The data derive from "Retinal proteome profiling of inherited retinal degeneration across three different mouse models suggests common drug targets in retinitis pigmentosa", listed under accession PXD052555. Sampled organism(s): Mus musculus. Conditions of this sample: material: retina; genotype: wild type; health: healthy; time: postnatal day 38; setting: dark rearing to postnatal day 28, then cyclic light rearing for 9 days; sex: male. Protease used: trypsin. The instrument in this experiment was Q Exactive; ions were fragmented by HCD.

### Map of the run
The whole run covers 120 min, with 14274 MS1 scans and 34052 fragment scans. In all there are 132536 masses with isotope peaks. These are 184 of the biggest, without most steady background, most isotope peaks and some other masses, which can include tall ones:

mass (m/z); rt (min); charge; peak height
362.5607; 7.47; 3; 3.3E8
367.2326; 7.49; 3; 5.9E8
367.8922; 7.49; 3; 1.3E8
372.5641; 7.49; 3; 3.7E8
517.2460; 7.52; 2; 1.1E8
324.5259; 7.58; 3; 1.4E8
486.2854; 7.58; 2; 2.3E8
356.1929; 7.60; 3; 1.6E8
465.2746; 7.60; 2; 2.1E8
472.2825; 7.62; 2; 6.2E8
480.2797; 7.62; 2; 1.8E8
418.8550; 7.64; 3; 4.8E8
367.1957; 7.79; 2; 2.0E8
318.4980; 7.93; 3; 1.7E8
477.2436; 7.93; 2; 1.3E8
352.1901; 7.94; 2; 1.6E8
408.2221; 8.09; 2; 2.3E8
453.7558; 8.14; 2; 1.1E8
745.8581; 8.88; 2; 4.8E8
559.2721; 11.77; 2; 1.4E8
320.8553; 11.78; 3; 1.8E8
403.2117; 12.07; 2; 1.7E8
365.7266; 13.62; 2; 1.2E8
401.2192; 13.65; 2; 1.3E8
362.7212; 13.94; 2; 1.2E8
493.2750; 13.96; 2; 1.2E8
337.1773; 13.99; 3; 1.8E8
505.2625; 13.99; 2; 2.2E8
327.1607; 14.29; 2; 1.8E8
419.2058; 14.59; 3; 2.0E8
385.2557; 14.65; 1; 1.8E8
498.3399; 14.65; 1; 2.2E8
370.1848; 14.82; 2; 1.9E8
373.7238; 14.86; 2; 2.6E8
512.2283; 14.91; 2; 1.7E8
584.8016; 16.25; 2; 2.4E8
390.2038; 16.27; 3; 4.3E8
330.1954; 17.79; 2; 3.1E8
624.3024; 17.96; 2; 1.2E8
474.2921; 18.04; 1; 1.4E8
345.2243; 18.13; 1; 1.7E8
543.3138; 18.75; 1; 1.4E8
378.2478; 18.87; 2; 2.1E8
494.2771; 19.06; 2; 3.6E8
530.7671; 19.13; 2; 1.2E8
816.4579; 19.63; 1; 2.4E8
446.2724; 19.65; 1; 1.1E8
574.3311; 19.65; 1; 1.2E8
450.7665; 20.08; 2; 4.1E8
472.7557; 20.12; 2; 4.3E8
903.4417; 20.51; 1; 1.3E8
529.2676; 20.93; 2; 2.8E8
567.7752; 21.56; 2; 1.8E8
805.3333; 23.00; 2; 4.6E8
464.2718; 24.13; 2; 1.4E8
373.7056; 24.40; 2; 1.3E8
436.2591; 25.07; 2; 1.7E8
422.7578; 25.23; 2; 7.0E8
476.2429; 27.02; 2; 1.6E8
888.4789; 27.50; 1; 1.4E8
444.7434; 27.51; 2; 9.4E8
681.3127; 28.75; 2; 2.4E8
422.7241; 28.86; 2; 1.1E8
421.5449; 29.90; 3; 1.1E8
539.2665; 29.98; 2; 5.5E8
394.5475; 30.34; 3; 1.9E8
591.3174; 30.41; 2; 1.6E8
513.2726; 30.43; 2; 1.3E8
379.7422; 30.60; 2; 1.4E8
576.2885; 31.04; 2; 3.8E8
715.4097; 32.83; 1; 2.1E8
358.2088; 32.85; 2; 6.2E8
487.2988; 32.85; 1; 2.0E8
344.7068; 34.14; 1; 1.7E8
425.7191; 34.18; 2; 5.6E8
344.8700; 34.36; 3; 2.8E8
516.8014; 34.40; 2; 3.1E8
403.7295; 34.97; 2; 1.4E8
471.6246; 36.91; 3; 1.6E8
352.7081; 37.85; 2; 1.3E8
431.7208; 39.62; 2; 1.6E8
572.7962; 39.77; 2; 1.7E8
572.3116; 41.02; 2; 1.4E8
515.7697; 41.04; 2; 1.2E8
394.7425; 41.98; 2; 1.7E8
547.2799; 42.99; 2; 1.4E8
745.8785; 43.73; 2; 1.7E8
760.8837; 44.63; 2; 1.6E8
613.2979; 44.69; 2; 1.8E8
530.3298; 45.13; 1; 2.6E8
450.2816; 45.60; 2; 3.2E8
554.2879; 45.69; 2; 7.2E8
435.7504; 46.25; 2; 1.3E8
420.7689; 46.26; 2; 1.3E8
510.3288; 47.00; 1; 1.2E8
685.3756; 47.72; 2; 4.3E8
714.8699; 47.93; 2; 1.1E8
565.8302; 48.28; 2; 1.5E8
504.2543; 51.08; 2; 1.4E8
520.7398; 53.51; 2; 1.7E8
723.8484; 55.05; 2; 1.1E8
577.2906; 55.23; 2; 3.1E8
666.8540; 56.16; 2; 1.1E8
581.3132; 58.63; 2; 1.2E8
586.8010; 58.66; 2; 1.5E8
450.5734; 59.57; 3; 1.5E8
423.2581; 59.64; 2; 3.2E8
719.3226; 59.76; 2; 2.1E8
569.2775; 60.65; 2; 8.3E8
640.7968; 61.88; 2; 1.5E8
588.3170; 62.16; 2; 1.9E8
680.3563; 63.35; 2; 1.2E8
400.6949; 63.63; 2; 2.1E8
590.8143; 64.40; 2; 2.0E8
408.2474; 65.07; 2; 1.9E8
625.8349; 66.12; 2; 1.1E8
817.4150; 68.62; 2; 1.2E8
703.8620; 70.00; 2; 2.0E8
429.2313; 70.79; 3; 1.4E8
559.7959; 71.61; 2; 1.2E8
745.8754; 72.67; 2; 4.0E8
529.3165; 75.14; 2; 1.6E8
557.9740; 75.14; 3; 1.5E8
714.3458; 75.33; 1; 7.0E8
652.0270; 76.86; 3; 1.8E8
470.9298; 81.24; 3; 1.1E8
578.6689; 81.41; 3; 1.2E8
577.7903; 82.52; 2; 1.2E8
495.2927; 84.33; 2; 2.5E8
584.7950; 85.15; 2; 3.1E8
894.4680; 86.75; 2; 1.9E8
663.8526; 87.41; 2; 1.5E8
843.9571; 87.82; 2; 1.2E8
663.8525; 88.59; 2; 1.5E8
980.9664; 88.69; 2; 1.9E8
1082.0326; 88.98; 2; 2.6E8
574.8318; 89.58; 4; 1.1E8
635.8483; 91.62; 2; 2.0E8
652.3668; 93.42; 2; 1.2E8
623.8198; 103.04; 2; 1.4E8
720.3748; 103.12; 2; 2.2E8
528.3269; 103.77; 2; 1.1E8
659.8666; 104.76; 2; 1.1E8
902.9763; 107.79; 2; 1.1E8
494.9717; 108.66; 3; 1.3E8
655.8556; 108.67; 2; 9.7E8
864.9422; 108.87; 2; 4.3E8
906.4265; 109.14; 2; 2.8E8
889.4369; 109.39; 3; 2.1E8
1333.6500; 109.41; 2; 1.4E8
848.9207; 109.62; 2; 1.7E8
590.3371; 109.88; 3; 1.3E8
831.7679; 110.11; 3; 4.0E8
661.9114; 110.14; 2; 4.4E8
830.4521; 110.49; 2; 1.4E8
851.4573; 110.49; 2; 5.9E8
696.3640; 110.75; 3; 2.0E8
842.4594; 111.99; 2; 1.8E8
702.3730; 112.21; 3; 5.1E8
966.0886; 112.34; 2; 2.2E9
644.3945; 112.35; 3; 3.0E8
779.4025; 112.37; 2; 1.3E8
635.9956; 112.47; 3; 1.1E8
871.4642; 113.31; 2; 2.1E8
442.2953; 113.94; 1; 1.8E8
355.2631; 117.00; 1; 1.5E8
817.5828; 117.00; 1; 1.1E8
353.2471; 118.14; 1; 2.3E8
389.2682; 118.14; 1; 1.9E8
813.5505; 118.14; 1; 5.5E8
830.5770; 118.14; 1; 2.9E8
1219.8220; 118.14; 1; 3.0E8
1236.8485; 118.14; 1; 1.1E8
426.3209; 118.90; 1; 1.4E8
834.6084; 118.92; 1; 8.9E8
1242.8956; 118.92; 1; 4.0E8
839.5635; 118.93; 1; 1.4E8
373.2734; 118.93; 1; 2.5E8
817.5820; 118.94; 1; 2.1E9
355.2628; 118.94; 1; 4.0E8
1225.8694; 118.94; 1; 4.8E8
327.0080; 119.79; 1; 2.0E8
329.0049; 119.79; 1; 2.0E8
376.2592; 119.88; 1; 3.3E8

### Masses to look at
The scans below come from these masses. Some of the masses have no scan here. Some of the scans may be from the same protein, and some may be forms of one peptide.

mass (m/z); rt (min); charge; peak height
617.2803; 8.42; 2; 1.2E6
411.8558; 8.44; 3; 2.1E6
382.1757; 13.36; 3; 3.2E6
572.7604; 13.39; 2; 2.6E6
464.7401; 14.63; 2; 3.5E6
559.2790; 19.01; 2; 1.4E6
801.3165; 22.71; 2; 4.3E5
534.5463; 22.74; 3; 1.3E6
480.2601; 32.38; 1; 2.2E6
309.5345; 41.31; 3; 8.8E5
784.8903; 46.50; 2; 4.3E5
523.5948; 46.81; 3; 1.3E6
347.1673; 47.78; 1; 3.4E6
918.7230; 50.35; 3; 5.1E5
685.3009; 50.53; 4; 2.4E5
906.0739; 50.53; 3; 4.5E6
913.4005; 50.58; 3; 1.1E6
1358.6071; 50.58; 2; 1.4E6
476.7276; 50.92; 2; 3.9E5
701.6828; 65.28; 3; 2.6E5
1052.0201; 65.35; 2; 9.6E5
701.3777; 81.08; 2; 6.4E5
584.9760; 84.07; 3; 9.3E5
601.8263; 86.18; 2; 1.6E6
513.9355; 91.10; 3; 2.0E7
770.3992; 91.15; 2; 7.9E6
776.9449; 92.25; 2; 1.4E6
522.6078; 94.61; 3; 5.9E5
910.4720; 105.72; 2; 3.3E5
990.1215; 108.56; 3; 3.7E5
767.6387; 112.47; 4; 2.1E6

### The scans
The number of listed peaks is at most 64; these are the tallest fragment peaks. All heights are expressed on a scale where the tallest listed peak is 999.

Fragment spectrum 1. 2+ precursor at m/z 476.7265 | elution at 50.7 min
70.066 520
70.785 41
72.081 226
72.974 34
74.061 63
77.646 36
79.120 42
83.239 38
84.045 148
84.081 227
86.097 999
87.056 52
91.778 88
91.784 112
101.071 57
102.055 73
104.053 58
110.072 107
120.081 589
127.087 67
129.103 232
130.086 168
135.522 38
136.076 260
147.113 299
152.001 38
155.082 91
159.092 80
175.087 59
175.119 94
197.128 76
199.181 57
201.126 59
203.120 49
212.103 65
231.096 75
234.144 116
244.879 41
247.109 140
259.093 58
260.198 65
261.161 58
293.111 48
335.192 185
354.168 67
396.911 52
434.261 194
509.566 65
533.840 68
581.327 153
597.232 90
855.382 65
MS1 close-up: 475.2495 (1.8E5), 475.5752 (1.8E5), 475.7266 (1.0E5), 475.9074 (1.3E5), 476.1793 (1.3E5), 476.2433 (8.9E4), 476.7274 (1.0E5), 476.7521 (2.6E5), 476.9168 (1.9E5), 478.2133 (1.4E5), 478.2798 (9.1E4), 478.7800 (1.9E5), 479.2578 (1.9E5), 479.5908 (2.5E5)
Annotated peaks: no ion series assigned
Assignment: unknown

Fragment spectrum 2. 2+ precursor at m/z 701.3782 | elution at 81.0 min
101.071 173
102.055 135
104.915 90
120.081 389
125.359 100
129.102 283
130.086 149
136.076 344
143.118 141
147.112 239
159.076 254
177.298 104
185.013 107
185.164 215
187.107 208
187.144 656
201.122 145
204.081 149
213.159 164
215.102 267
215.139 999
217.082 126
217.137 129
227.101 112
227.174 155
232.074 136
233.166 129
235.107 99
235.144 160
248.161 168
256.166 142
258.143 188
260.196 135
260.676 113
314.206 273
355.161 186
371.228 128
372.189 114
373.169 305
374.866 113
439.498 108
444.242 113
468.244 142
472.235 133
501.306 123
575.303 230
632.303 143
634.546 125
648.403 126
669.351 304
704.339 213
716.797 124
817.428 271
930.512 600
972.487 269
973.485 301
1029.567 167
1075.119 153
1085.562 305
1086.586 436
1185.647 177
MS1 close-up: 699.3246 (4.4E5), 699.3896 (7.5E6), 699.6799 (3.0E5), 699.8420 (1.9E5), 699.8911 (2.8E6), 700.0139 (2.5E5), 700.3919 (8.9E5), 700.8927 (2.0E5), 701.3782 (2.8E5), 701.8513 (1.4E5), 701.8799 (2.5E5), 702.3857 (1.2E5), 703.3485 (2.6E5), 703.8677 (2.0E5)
Annotated peaks:
147.112 y1
260.196 y2
575.303 y5
704.339 y6
817.428 y7
930.512 y8
1029.567 y9
1086.586 y10
215.102 b2
373.169 b4
472.235 b5
129.102 y1-H2O
130.086 y1-NH3
371.228 y3-H2O
355.161 b4-H2O
187.107 a2
444.242 a5
258.143 int. TGV
102.055 imm(E)
Assignment: VDTGVILEEGELK (prob. 0.99)
Source protein: Cleavage and polyadenylation specificity factor subunit 2 (Cpsf2, O35218)

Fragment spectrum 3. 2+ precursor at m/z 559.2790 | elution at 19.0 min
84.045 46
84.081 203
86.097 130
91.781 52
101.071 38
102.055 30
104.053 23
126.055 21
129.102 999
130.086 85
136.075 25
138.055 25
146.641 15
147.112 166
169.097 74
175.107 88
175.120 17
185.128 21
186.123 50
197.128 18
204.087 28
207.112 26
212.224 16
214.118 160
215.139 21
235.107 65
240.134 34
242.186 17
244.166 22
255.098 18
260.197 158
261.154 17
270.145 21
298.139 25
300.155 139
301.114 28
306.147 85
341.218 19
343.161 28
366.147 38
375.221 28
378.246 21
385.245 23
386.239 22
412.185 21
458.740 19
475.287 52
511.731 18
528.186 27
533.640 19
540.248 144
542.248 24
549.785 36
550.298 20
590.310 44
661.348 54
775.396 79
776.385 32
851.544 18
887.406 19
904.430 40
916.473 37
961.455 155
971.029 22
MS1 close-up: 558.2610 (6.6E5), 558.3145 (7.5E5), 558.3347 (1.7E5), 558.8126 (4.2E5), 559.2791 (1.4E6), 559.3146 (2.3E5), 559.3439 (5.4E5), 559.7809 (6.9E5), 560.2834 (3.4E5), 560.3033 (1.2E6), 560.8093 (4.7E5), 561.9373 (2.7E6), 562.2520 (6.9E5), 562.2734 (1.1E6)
Annotated peaks: no ion series assigned
Assignment: none found

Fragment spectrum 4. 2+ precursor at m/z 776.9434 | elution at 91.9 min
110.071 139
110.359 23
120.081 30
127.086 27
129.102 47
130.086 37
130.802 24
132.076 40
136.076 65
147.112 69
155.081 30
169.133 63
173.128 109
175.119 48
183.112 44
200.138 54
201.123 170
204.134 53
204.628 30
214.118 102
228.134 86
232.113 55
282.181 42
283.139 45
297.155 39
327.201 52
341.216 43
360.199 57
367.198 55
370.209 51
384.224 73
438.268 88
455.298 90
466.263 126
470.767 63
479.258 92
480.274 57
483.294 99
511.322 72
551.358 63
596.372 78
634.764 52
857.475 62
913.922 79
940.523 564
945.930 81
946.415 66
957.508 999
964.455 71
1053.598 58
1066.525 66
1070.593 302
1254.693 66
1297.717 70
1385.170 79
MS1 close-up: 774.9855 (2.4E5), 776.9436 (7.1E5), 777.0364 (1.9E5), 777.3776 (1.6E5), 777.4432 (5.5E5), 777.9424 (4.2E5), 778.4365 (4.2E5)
Annotated peaks:
175.119 y1
360.199 y3
957.508 y10
479.258 y10 2+
1070.593 y11
1297.717 y13
370.209 b4
483.294 b5
596.372 b6
466.263 b5-NH3
129.102 a2
455.298 a5
327.201 int. VNI
341.216 int. NIL
438.268 int. NILP
Assignment: GVVNILPGSGSLVGQR (prob. 0.90)
Source protein: Cytosolic 10-formyltetrahydrofolate dehydrogenase (Aldh1l1, Q8R0Y6)

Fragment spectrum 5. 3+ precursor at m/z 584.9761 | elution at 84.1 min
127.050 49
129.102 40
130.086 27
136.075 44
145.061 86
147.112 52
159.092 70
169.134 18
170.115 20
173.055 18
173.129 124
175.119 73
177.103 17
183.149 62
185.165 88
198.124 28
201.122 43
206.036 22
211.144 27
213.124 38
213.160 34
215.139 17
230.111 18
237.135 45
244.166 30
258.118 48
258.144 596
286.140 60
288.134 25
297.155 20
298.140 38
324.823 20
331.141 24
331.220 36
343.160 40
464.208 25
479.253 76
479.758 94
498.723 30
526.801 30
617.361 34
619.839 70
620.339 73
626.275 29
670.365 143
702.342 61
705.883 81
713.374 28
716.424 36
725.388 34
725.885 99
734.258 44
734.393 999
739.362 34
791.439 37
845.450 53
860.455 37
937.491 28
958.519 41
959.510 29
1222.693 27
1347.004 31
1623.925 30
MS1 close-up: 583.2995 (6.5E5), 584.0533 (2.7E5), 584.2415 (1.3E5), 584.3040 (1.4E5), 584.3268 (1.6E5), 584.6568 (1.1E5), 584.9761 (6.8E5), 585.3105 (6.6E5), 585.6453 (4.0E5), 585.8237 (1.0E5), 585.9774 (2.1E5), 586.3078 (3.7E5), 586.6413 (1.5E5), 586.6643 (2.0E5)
Annotated peaks:
175.119 y1
331.220 y2
526.801 y9 2+
619.839 y10 2+
670.365 y11 2+
705.883 y12 2+
734.393 y13 2+
173.055 b1
286.140 b2
343.160 b3
725.388 y13-H2O 2+
725.885 y13-NH3 2+
145.061 a1
258.144 a2
185.165 int. VL-CO
213.160 int. VL
230.111 int. GAT
288.134 int. TW
159.092 imm(W)
620.339 y10 2+ iso1
Assignment: (cam)-DLGATWVVLGHSERR (prob. 0.70); else D(cam)LGATWVVLGHSERR (prob. 0.15)
Source protein: Triosephosphate isomerase (Tpi1, P17751)

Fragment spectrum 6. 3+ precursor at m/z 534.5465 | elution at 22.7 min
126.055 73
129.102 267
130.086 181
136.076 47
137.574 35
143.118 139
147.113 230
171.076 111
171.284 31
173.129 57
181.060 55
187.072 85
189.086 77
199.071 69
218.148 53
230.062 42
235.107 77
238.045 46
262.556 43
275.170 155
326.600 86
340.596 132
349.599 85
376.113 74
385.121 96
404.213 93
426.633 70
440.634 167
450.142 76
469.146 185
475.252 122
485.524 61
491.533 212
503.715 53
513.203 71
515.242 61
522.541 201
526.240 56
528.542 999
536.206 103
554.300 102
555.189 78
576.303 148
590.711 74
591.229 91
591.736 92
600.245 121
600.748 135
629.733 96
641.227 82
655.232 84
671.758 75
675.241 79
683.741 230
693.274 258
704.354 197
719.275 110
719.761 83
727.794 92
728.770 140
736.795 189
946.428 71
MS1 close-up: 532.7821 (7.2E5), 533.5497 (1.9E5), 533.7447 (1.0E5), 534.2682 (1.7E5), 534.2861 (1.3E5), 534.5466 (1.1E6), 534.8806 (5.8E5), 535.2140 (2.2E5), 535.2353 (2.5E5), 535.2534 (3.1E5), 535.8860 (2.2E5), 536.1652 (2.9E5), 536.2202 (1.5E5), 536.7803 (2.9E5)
Annotated peaks:
147.113 y1
218.148 y2
275.170 y3
404.213 y4
475.252 y5
576.303 y6
704.354 y8
536.206 y11 2+
600.245 y13 2+
693.274 y15 2+
736.795 y16 2+
491.533 y16 3+
129.102 y1-H2O
130.086 y1-NH3
591.736 y13-NH3 2+
727.794 y16-H2O 2+
199.071 b2-H2O
513.203 b6-H2O
189.086 a2
528.542 precursor-H2O 3+
187.072 int. GE
600.748 y13 2+ iso1
Assignment: ESGEGAEAEGATAEGAK plus a calcium ion in place of two protons (+37.947 Da), site not determined (prob. 0.90)
Source protein: Myristoylated alanine-rich C-kinase substrate (Marcks, P26645)

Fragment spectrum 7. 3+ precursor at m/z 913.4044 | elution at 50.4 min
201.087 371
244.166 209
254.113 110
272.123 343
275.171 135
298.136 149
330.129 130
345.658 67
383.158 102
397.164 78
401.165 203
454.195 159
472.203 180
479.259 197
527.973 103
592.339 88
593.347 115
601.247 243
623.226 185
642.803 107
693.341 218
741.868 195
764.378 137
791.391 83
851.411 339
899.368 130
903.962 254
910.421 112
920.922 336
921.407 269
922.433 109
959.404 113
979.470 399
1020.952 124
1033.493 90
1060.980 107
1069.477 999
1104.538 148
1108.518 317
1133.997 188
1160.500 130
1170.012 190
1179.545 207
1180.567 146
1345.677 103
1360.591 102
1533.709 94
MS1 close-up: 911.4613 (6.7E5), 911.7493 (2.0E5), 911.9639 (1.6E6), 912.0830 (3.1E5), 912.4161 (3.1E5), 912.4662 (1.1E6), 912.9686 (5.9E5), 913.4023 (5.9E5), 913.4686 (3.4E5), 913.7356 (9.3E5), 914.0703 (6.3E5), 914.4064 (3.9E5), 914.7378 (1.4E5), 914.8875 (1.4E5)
Annotated peaks:
244.166 y2
693.341 y7
764.378 y8
851.411 y9
979.470 y11
1108.518 y12
1179.545 y13
920.922 y20 2+
1020.952 y22 2+
1069.477 y23 2+
1133.997 y24 2+
201.087 b2
272.123 b3
401.165 b4
472.203 b5
601.247 b6
1160.500 y25-H2O 2+
254.113 b3-H2O
383.158 b4-H2O
454.195 b5-H2O
330.129 int. EAE
Assignment: EAAEAEPAEPSSPAAEAEGASASSTSSPK plus a sodium ion in place of a proton (+21.982 Da), site not determined (prob. 0.90)
Source protein: Myristoylated alanine-rich C-kinase substrate (Marcks, P26645)

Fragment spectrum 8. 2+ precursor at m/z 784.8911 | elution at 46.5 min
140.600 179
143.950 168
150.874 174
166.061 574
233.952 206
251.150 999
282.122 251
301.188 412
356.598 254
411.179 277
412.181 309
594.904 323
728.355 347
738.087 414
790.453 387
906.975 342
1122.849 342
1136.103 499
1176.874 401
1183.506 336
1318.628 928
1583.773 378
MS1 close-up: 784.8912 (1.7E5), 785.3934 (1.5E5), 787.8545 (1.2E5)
Annotated peaks:
301.188 y3
1318.628 y12
728.355 y13 2+
251.150 b2
411.179 b3
Assignment: IHC(cam)TQTLLEGDGPK (prob. 0.90)
Source protein: Cellular retinoic acid-binding protein 1 (Crabp1, P62965)

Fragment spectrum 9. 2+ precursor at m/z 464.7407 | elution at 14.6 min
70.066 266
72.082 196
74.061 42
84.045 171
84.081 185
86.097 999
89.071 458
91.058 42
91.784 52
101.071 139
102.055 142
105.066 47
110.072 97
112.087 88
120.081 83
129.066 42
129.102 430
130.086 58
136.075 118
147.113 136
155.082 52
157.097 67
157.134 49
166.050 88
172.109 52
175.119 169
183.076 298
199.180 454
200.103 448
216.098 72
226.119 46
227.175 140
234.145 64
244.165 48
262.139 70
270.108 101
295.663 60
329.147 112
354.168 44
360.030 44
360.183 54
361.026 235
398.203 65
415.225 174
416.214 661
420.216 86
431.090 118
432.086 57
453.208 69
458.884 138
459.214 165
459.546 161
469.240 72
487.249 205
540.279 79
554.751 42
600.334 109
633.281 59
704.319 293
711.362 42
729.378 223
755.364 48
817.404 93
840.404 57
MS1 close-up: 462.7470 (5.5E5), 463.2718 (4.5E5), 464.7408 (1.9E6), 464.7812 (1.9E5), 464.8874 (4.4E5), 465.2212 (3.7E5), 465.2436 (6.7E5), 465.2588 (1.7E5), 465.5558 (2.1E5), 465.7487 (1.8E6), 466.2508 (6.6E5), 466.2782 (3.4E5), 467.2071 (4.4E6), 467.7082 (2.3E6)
Annotated peaks:
147.113 y1
262.139 y2
416.214 y4
487.249 y5
600.334 y6
729.378 y7
200.103 b2
329.147 b3
129.102 y1-H2O
130.086 y1-NH3
398.203 y4-H2O
469.240 y5-H2O
711.362 y7-H2O
840.404 y8-NH3
420.216 y8-H2O 2+
183.076 b2-NH3
172.109 a2
155.082 int. PG
226.119 int. APG
270.108 int. PGD
70.066 imm(P)
84.045 imm(E-H2O)
84.081 imm(K-NH3)
86.097 imm(L/I)
101.071 imm(Q)
102.055 imm(E)
Assignment: AQEIAPGDK (prob. 0.99)
Source protein: Peptidyl-prolyl cis-trans isomerase D (Ppid, Q9CR16)

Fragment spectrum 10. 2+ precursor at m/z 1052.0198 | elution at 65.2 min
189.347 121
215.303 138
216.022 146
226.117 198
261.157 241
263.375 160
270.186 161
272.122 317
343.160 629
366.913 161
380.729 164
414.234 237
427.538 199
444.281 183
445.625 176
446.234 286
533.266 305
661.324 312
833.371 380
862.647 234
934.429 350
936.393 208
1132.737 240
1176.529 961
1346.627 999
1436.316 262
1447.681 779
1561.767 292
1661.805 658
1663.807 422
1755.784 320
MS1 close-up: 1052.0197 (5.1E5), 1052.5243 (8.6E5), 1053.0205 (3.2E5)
Annotated peaks:
261.157 y2
446.234 y4
533.266 y5
661.324 y6
833.371 y8
934.429 y9
1176.529 y11
1346.627 y13
1447.681 y14
1661.805 y16
343.160 b4
272.122 int. VDG
Assignment: AVDGVTLTGINQTGDQSGQNK (prob. 0.99)
Source protein: Protein kinase C and casein kinase substrate in neurons protein 2 (Pacsin2, Q9WVE8)

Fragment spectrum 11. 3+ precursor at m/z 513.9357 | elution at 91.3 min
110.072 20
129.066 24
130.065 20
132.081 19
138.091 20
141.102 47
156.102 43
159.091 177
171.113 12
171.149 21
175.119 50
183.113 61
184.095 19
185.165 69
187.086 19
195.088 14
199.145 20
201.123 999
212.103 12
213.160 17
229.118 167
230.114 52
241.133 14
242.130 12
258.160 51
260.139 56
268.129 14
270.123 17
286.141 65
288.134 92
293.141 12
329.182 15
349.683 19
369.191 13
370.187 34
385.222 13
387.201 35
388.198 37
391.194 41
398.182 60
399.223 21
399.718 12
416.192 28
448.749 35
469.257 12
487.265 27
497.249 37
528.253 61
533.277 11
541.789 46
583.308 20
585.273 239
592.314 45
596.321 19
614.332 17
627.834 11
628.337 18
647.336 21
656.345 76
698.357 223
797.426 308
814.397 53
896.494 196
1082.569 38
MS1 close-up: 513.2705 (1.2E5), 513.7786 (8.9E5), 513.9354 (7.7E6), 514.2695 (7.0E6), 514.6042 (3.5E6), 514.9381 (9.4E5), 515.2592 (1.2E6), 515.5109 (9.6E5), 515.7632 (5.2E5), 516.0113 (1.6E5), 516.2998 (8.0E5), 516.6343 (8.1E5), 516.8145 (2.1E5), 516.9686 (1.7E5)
Annotated peaks:
175.119 y1
391.194 y3
528.253 y4
585.273 y5
293.141 y5 2+
698.357 y6
349.683 y6 2+
797.426 y7
896.494 y8
448.749 y8 2+
1082.569 y9
541.789 y9 2+
592.314 y10 2+
627.834 y11 2+
656.345 y12 2+
229.118 b2
286.141 b3
533.277 y9-NH3 2+
583.308 y10-H2O 2+
647.336 y12-H2O 2+
268.129 b3-H2O
201.123 a2
129.066 int. GA
171.113 int. LG
171.149 int. VV-CO
185.165 int. VL-CO
195.088 int. GH
199.145 int. VV
212.103 int. GAT-H2O
213.160 int. VL
230.114 int. GAT
260.139 int. TW-CO
270.123 int. TW-H2O
288.134 int. TW
369.191 int. TWV-H2O
385.222 int. WVV
387.201 int. TWV
416.192 int. GATW
110.072 imm(H)
159.091 imm(W)
Assignment: DLGATWVVLGHSER (prob. 0.99)
Source protein: Triosephosphate isomerase (Tpi1, P17751)

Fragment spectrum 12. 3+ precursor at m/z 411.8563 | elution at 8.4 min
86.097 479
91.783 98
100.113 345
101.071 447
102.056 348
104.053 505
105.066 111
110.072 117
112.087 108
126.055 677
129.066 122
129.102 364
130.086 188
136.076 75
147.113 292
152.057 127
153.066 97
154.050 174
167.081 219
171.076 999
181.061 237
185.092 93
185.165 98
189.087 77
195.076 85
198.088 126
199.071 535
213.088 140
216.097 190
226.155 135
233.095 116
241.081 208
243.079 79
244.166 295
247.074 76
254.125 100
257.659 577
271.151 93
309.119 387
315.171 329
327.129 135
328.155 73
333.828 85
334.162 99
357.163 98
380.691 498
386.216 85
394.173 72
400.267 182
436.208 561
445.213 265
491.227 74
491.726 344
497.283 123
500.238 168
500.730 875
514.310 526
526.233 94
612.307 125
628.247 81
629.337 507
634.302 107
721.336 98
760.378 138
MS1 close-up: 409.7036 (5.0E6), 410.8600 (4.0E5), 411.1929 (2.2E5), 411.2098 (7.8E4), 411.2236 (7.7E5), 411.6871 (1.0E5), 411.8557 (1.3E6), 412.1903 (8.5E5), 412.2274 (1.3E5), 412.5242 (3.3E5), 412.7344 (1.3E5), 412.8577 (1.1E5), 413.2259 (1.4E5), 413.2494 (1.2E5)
Annotated peaks:
147.113 y1
244.166 y2
400.267 y3
514.310 y4
257.659 y4 2+
629.337 y5
315.171 y5 2+
760.378 y6
380.691 y6 2+
445.213 y7 2+
129.102 y1-H2O
130.086 y1-NH3
226.155 y2-H2O
497.283 y4-NH3
612.307 y5-NH3
436.208 y7-H2O 2+
500.238 y8-H2O 2+
500.730 y8-NH3 2+
199.071 b2-H2O
327.129 b3-H2O
102.056 a1
189.087 a2
198.088 int. SQ-H2O
216.097 int. SQ
247.074 int. MD
271.151 int. NR
101.071 imm(Q)
104.053 imm(M)
112.087 imm(R-NH3)
Assignment: ESQEMDNRPK (prob. 0.99)
Source protein: Adaptin ear-binding coat-associated protein 1 (Necap1, Q9CR95)

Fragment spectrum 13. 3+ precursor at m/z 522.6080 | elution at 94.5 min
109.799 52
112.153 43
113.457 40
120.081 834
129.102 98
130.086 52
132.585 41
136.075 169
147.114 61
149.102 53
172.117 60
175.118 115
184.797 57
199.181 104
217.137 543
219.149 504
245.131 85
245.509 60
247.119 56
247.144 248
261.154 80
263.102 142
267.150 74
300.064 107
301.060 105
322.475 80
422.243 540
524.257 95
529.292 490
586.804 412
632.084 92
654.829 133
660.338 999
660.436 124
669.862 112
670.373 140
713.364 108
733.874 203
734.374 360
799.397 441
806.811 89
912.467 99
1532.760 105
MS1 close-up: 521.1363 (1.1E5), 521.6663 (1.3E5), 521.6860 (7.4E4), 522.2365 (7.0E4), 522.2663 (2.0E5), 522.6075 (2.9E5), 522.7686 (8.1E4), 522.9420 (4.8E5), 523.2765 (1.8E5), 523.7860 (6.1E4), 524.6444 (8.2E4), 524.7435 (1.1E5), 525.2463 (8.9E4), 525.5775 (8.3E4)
Annotated peaks:
175.118 y1
422.243 y8 2+
529.292 y10 2+
586.804 y11 2+
660.338 y12 2+
733.874 y13 2+
247.144 b2
713.364 y7-NH3
219.149 a2
263.102 int. FD
120.081 imm(F)
734.374 y13 2+ iso1
Assignment: VFFDVDIGGERVGR (prob. 0.90)
Source protein: Peptidyl-prolyl cis-trans isomerase D (Ppid, Q9CR16)

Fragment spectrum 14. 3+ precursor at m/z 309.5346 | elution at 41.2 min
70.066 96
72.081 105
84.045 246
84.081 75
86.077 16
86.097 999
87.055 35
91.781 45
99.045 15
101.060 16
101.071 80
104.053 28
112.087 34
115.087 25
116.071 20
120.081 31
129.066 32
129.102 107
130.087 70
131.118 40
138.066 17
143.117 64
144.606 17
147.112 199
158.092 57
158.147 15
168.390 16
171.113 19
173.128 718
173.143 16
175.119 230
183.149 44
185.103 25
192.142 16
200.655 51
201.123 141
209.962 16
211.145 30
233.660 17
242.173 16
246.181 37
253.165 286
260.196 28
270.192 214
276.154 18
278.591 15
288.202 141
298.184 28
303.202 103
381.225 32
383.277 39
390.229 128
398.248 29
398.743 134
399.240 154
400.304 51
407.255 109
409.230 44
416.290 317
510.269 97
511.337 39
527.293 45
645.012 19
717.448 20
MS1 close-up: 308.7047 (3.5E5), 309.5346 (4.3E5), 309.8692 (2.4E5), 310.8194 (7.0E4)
Annotated peaks:
175.119 y1
288.202 y2
144.606 y2 2+
407.255 y6 2+
270.192 b2
383.277 b3
192.142 b3 2+
511.337 b4
158.092 y1-NH3
398.248 y3-H2O
399.240 y3-NH3
527.293 y4-NH3
398.743 y6-NH3 2+
253.165 b2-NH3
84.045 imm(Q-NH3)
86.097 imm(L/I)
101.071 imm(Q)
112.087 imm(R-NH3)
Assignment: LRLQQLR (prob. 0.98)
Source protein: NADH dehydrogenase [ubiquinone] 1 beta subcomplex subunit 6 (Ndufb6, Q3UIU2)

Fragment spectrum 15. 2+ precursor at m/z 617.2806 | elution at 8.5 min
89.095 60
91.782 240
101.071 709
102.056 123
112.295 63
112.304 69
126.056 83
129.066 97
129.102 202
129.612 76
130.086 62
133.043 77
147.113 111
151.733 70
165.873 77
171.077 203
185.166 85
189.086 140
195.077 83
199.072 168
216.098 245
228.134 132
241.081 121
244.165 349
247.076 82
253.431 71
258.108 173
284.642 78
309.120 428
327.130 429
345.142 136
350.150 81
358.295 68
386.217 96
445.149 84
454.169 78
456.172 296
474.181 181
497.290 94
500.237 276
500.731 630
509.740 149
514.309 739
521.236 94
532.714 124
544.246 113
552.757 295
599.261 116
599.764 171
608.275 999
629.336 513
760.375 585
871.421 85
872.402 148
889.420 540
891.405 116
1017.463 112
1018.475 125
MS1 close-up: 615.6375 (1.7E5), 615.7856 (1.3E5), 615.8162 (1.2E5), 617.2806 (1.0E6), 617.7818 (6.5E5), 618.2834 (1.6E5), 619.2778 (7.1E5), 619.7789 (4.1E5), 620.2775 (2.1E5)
The same neutral mass as scan 12, in a different charge state and at about the same time. The peaks in common include scan 12's y1, y2, y4, y5 and y6.
Annotated peaks:
147.113 y1
244.165 y2
514.309 y4
629.336 y5
760.375 y6
889.420 y7
552.757 y9 2+
345.142 b3
474.181 b4
129.102 y1-H2O
130.086 y1-NH3
500.237 y8-H2O 2+
500.731 y8-NH3 2+
544.246 y9-NH3 2+
199.072 b2-H2O
327.130 b3-H2O
456.172 b4-H2O
102.056 a1
189.086 a2
608.275 precursor-H2O 2+
216.098 int. SQ
247.076 int. MD
258.108 int. QE
101.071 imm(Q)
Assignment: ESQEMDNRPK (prob. 0.99)
Source protein: Adaptin ear-binding coat-associated protein 1 (Necap1, Q9CR95)

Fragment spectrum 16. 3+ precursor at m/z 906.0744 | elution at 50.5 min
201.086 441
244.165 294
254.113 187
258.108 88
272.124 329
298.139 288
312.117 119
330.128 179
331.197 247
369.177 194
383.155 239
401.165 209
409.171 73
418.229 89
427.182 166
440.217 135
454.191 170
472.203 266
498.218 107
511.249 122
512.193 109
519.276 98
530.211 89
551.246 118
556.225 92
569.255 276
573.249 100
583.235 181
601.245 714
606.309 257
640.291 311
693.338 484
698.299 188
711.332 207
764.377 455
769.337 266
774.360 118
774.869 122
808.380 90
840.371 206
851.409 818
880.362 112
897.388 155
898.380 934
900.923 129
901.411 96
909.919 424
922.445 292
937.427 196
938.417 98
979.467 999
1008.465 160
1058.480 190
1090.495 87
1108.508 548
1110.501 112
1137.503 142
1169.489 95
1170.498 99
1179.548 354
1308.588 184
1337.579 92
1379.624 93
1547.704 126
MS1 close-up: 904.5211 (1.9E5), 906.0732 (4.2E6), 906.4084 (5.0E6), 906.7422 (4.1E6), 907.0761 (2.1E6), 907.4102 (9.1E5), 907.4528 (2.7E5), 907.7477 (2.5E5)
Relative to scan 7, the neutral mass is about 21.99 Da lighter. Recurring here: scan 7's b6, y2, y7, y8, y9, y11, y12 and y13. Shifted by that mass, divided by the ion's charge: that scan's y20 2+ to 909.919, y23 2+ to 1058.480.
Annotated peaks:
244.165 y2
331.197 y3
418.229 y4
519.276 y5
606.309 y6
693.338 y7
764.377 y8
851.409 y9
922.445 y10
979.467 y11
1108.508 y12
1179.548 y13
1308.588 y14
1379.624 y15
1547.704 y17
774.360 y17 2+
909.919 y20 2+
1058.480 y23 2+
201.086 b2
272.124 b3
401.165 b4
472.203 b5
601.245 b6
698.299 b7
769.337 b8
898.380 b9
1169.489 b12
1337.579 b14
1090.495 y12-H2O
901.411 y20-NH3 2+
254.113 b3-H2O
383.155 b4-H2O
454.191 b5-H2O
583.235 b6-H2O
880.362 b9-H2O
573.249 a6
258.108 int. AEG
298.139 int. AEP
312.117 int. EAE-H2O
330.128 int. EAE
369.177 int. AEPA
427.182 int. EAEP
511.249 int. PSSPAA
569.255 int. PAEPSS
774.869 y17 2+ iso1
1170.498 b12 iso1
Assignment: EAAEAEPAEPSSPAAEAEGASASSTSSPK (prob. 0.99)
Source protein: Myristoylated alanine-rich C-kinase substrate (Marcks, P26645)

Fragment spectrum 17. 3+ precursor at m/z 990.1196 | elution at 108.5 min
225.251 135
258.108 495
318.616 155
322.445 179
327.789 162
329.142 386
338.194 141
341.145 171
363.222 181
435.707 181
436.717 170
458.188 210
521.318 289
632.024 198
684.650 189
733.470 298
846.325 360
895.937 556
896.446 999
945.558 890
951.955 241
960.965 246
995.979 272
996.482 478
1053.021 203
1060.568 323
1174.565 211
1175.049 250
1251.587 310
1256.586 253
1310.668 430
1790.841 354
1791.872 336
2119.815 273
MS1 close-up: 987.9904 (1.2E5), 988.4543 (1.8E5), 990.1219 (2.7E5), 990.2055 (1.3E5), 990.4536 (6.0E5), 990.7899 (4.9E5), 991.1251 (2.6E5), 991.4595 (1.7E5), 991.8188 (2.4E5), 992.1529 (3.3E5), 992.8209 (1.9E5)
Annotated peaks:
521.318 y4
733.470 y6
945.558 y8
1060.568 y9
895.937 y15 2+
995.979 y17 2+
1174.565 y20 2+
258.108 b3
329.142 b4
458.188 b5
951.955 y16-NH3 2+
341.145 int. PQD
896.446 y15 2+ iso1
996.482 y17 2+ iso1
Assignment: DAAAEYDELAEPQDFQDDPDIVAFRK (prob. 0.90)
Source protein: Dynactin subunit 4 (Dctn4, Q8CBY8)

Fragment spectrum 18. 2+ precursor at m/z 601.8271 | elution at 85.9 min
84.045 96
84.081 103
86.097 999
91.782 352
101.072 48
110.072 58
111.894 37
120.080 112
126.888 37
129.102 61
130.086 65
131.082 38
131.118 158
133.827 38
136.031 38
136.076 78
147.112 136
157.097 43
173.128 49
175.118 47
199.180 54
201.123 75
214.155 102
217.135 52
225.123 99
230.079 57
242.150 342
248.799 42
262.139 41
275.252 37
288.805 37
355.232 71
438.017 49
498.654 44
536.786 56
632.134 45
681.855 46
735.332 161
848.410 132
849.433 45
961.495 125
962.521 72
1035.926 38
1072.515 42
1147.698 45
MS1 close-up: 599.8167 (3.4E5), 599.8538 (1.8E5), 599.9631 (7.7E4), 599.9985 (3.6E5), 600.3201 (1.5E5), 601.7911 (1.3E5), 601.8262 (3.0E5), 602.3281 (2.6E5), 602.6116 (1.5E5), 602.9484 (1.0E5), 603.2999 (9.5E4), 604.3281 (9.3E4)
Annotated peaks:
147.112 y1
735.332 y6
848.410 y7
961.495 y8
242.150 b2
355.232 b3
129.102 y1-H2O
130.086 y1-NH3
1072.515 y9-NH3
225.123 b2-NH3
214.155 a2
84.045 imm(E-H2O)
84.081 imm(K-NH3)
86.097 imm(L/I)
101.072 imm(Q)
Assignment: LQLIEELC(cam)GK (prob. 0.90)
Source protein: Nesprin-1 (Syne1, Q6ZWR6)

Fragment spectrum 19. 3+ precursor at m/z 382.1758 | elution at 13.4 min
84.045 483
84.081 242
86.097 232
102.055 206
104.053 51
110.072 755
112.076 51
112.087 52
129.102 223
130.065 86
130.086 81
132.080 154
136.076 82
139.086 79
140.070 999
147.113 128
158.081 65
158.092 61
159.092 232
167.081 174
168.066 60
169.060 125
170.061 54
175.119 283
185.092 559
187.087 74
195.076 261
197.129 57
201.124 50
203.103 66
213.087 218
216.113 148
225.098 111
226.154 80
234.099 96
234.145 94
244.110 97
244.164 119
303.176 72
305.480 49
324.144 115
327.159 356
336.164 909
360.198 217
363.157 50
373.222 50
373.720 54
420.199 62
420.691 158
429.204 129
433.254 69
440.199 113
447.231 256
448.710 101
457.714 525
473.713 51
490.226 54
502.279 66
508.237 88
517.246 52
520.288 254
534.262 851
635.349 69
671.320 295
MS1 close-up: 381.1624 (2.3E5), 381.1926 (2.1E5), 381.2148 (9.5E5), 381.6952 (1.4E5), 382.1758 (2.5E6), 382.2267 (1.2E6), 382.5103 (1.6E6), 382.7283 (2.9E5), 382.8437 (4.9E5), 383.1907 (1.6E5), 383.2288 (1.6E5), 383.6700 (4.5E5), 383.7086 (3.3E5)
Annotated peaks:
175.119 y1
303.176 y2
360.198 y3
447.231 y4
534.262 y5
671.320 y6
336.164 y6 2+
429.204 y7 2+
457.714 y8 2+
305.480 y8 3+
508.237 y9 2+
158.092 y1-NH3
327.159 y6-H2O 2+
420.199 y7-H2O 2+
420.691 y7-NH3 2+
448.710 y8-H2O 2+
213.087 b2-H2O
102.055 a1
203.103 a2
225.098 int. HS
324.144 int. WH
84.045 imm(E-H2O)
110.072 imm(H)
112.087 imm(R-NH3)
159.092 imm(W)
Assignment: ETGWHSSGQR (prob. 0.99)
Source protein: Isoform 2 of Synaptoporin (Synpr, Q8BGN8-2) (or a close relative)

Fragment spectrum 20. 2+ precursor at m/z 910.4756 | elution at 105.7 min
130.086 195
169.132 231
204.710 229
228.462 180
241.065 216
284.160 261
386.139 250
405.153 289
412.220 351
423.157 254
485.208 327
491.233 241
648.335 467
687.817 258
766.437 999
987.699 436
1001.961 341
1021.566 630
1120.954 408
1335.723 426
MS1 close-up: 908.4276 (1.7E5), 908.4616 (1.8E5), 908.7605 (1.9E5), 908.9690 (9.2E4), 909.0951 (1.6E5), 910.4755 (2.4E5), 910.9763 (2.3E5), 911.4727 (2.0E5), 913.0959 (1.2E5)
Annotated peaks:
1021.566 y10
1335.723 y13
766.437 y15 2+
386.139 b3
485.208 b4
130.086 y1-NH3
284.160 int. PVS
412.220 int. PVSQ
Assignment: (ac)-MDPVSQVASAGTFRALK (prob. 0.90)
Source protein: Isoform 2 of Synaptoporin (Synpr, Q8BGN8-2)

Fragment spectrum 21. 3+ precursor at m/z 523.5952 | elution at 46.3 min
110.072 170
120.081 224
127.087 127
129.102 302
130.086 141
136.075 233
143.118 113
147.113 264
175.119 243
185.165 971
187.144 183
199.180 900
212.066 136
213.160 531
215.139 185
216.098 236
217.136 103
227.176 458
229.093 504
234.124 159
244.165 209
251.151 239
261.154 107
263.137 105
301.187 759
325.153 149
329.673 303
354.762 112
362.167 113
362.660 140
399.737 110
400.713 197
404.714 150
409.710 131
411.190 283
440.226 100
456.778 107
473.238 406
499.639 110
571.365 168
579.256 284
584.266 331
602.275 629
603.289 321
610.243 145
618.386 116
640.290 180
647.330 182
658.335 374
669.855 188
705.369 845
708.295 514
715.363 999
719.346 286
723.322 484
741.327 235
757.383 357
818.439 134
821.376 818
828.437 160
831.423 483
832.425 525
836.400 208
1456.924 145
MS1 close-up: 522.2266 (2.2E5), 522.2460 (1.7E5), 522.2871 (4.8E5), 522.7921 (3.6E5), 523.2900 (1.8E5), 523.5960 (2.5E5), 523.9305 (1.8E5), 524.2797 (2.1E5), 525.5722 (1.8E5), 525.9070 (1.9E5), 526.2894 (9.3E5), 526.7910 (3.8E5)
Annotated peaks:
147.113 y1
244.165 y2
301.187 y3
473.238 y5
602.275 y6
715.363 y7
828.437 y8
251.151 b2
640.290 b5
741.327 b6
129.102 y1-H2O
130.086 y1-NH3
584.266 y6-H2O
719.346 y13-H2O 2+
723.322 b6-H2O
362.167 b6-H2O 2+
362.660 b6-NH3 2+
836.400 b7-H2O
110.072 imm(H)
Assignment: IHC(cam)TQTLLEGDGPK (prob. 0.99)
Source protein: Cellular retinoic acid-binding protein 1 (Crabp1, P62965)

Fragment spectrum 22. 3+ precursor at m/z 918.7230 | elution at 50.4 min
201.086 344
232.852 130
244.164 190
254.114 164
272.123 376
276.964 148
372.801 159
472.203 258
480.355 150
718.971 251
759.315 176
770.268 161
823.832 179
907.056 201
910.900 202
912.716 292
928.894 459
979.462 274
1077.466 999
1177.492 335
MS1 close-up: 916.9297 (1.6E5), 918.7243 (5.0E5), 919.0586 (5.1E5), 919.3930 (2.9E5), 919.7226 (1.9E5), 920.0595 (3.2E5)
Annotated peaks:
244.164 y2
979.462 y11
928.894 y20 2+
1077.466 y23 2+
1177.492 y25 2+
201.086 b2
272.123 b3
472.203 b5
254.114 b3-H2O
912.716 precursor-H2O 3+
Assignment: EAAEAEPAEPSSPAAEAEGASASSTSSPK with a calcium ion in place of two protons (+37.947 Da); the site is not settled (prob. 0.40)
Source protein: Myristoylated alanine-rich C-kinase substrate (Marcks, P26645), if the peptide is right

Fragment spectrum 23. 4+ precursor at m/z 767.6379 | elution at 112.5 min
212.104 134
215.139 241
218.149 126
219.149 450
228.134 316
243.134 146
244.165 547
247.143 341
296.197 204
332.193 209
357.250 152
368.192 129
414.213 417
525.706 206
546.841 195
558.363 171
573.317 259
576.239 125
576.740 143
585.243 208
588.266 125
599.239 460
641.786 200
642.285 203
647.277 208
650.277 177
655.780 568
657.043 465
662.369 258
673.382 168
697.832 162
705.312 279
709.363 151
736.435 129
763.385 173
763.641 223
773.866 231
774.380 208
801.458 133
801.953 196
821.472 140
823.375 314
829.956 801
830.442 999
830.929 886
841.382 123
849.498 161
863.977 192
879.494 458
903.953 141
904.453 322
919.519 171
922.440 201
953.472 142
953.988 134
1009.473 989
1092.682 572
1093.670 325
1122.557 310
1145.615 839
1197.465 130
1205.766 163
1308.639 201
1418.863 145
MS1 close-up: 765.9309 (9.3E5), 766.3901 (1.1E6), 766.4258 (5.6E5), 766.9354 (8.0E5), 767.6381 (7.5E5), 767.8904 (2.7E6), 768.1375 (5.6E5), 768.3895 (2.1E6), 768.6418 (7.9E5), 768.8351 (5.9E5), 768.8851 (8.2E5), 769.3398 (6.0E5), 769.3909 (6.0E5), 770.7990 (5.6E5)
Annotated peaks:
218.149 y2
332.193 y3
558.363 y5
673.382 y6
919.519 y8
1145.615 y10
573.317 y10 2+
801.458 y15 2+
829.956 y16 2+
879.494 y17 2+
243.134 b2
1197.465 b11
215.139 a2
763.385 precursor-NH3 4+
588.266 int. PEFVD
763.641 precursor-NH3 4+ iso1
801.953 y15 2+ iso1
Assignment: ELASQPDVDGFLVGGASLKPEFVDIINAK with a calcium ion in place of two protons (+37.947 Da) (unlocalised) (prob. 0.40)
Source protein: Triosephosphate isomerase (Tpi1, P17751), if the peptide is right

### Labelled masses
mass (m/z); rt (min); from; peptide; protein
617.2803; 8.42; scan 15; ESQEMDNRPK; Necap1
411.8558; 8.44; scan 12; ESQEMDNRPK; Necap1
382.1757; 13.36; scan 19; ETGWHSSGQR; Synpr (or a close relative)
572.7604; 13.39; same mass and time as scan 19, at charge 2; ETGWHSSGQR; Synpr (or a close relative)
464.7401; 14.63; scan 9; AQEIAPGDK; Ppid
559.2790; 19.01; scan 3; unassigned; -
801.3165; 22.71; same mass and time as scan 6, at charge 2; ESGEGAEAEGATAEGAK, carrying a calcium ion in place of two protons (+37.947 Da) at an undetermined site; Marcks
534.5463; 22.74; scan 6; ESGEGAEAEGATAEGAK with a calcium ion in place of two protons (+37.947 Da) (unlocalised); Marcks
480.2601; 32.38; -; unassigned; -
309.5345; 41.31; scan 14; LRLQQLR; Ndufb6
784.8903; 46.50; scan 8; IHC(cam)TQTLLEGDGPK; Crabp1
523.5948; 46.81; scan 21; IHC(cam)TQTLLEGDGPK; Crabp1
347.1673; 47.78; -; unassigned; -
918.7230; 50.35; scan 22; EAAEAEPAEPSSPAAEAEGASASSTSSPK plus a calcium ion in place of two protons (+37.947 Da), site not determined (only a guess); Marcks, if the peptide is right
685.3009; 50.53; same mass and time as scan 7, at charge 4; EAAEAEPAEPSSPAAEAEGASASSTSSPK and a sodium ion in place of a proton (+21.982 Da), position not fixed by the fragments; Marcks
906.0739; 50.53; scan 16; EAAEAEPAEPSSPAAEAEGASASSTSSPK; Marcks
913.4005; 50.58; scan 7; EAAEAEPAEPSSPAAEAEGASASSTSSPK with a sodium ion in place of a proton (+21.982 Da); the site is not settled; Marcks
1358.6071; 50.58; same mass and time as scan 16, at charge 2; EAAEAEPAEPSSPAAEAEGASASSTSSPK; Marcks
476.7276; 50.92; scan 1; unassigned; -
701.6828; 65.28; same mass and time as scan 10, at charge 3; AVDGVTLTGINQTGDQSGQNK; Pacsin2
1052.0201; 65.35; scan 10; AVDGVTLTGINQTGDQSGQNK; Pacsin2
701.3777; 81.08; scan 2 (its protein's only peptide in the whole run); VDTGVILEEGELK; Cpsf2 (rests on one peptide)
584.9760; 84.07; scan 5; (cam)-DLGATWVVLGHSERR (site uncertain); Tpi1
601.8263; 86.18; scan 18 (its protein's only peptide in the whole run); LQLIEELC(cam)GK; Syne1 (rests on one peptide)
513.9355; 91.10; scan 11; DLGATWVVLGHSER; Tpi1
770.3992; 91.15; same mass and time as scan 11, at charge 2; DLGATWVVLGHSER; Tpi1
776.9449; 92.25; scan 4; GVVNILPGSGSLVGQR; Aldh1l1
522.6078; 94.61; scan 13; VFFDVDIGGERVGR; Ppid
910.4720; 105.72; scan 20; (ac)-MDPVSQVASAGTFRALK; Synpr
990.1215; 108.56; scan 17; DAAAEYDELAEPQDFQDDPDIVAFRK; Dctn4
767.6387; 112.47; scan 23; ELASQPDVDGFLVGGASLKPEFVDIINAK, carrying a calcium ion in place of two protons (+37.947 Da) at an undetermined site (only a guess); Tpi1, if the peptide is right

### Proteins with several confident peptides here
- Scans 5 and 11: 2 peptides of Triosephosphate isomerase (Tpi1, P17751). These scans cover residues 86-100 of its 249 residues. Scan 23 may belong here too.
- Scans 6, 7 and 16: 2 peptides of Myristoylated alanine-rich C-kinase substrate (Marcks, P26645). These scans cover residues 102-130 and 170-186 of its 309 residues. Scan 22 may belong here too.
- Scans 9 and 13: 2 peptides of Peptidyl-prolyl cis-trans isomerase D (Ppid, Q9CR16). These scans cover residues 18-31 and 333-341 of its 370 residues.
- Scans 19 and 20: 2 peptides of Isoform 2 of Synaptoporin (Synpr, Q8BGN8-2). These scans cover residues 1-17 and 220-229 of its 285 residues. 1 of the peptides could also come from a close relative.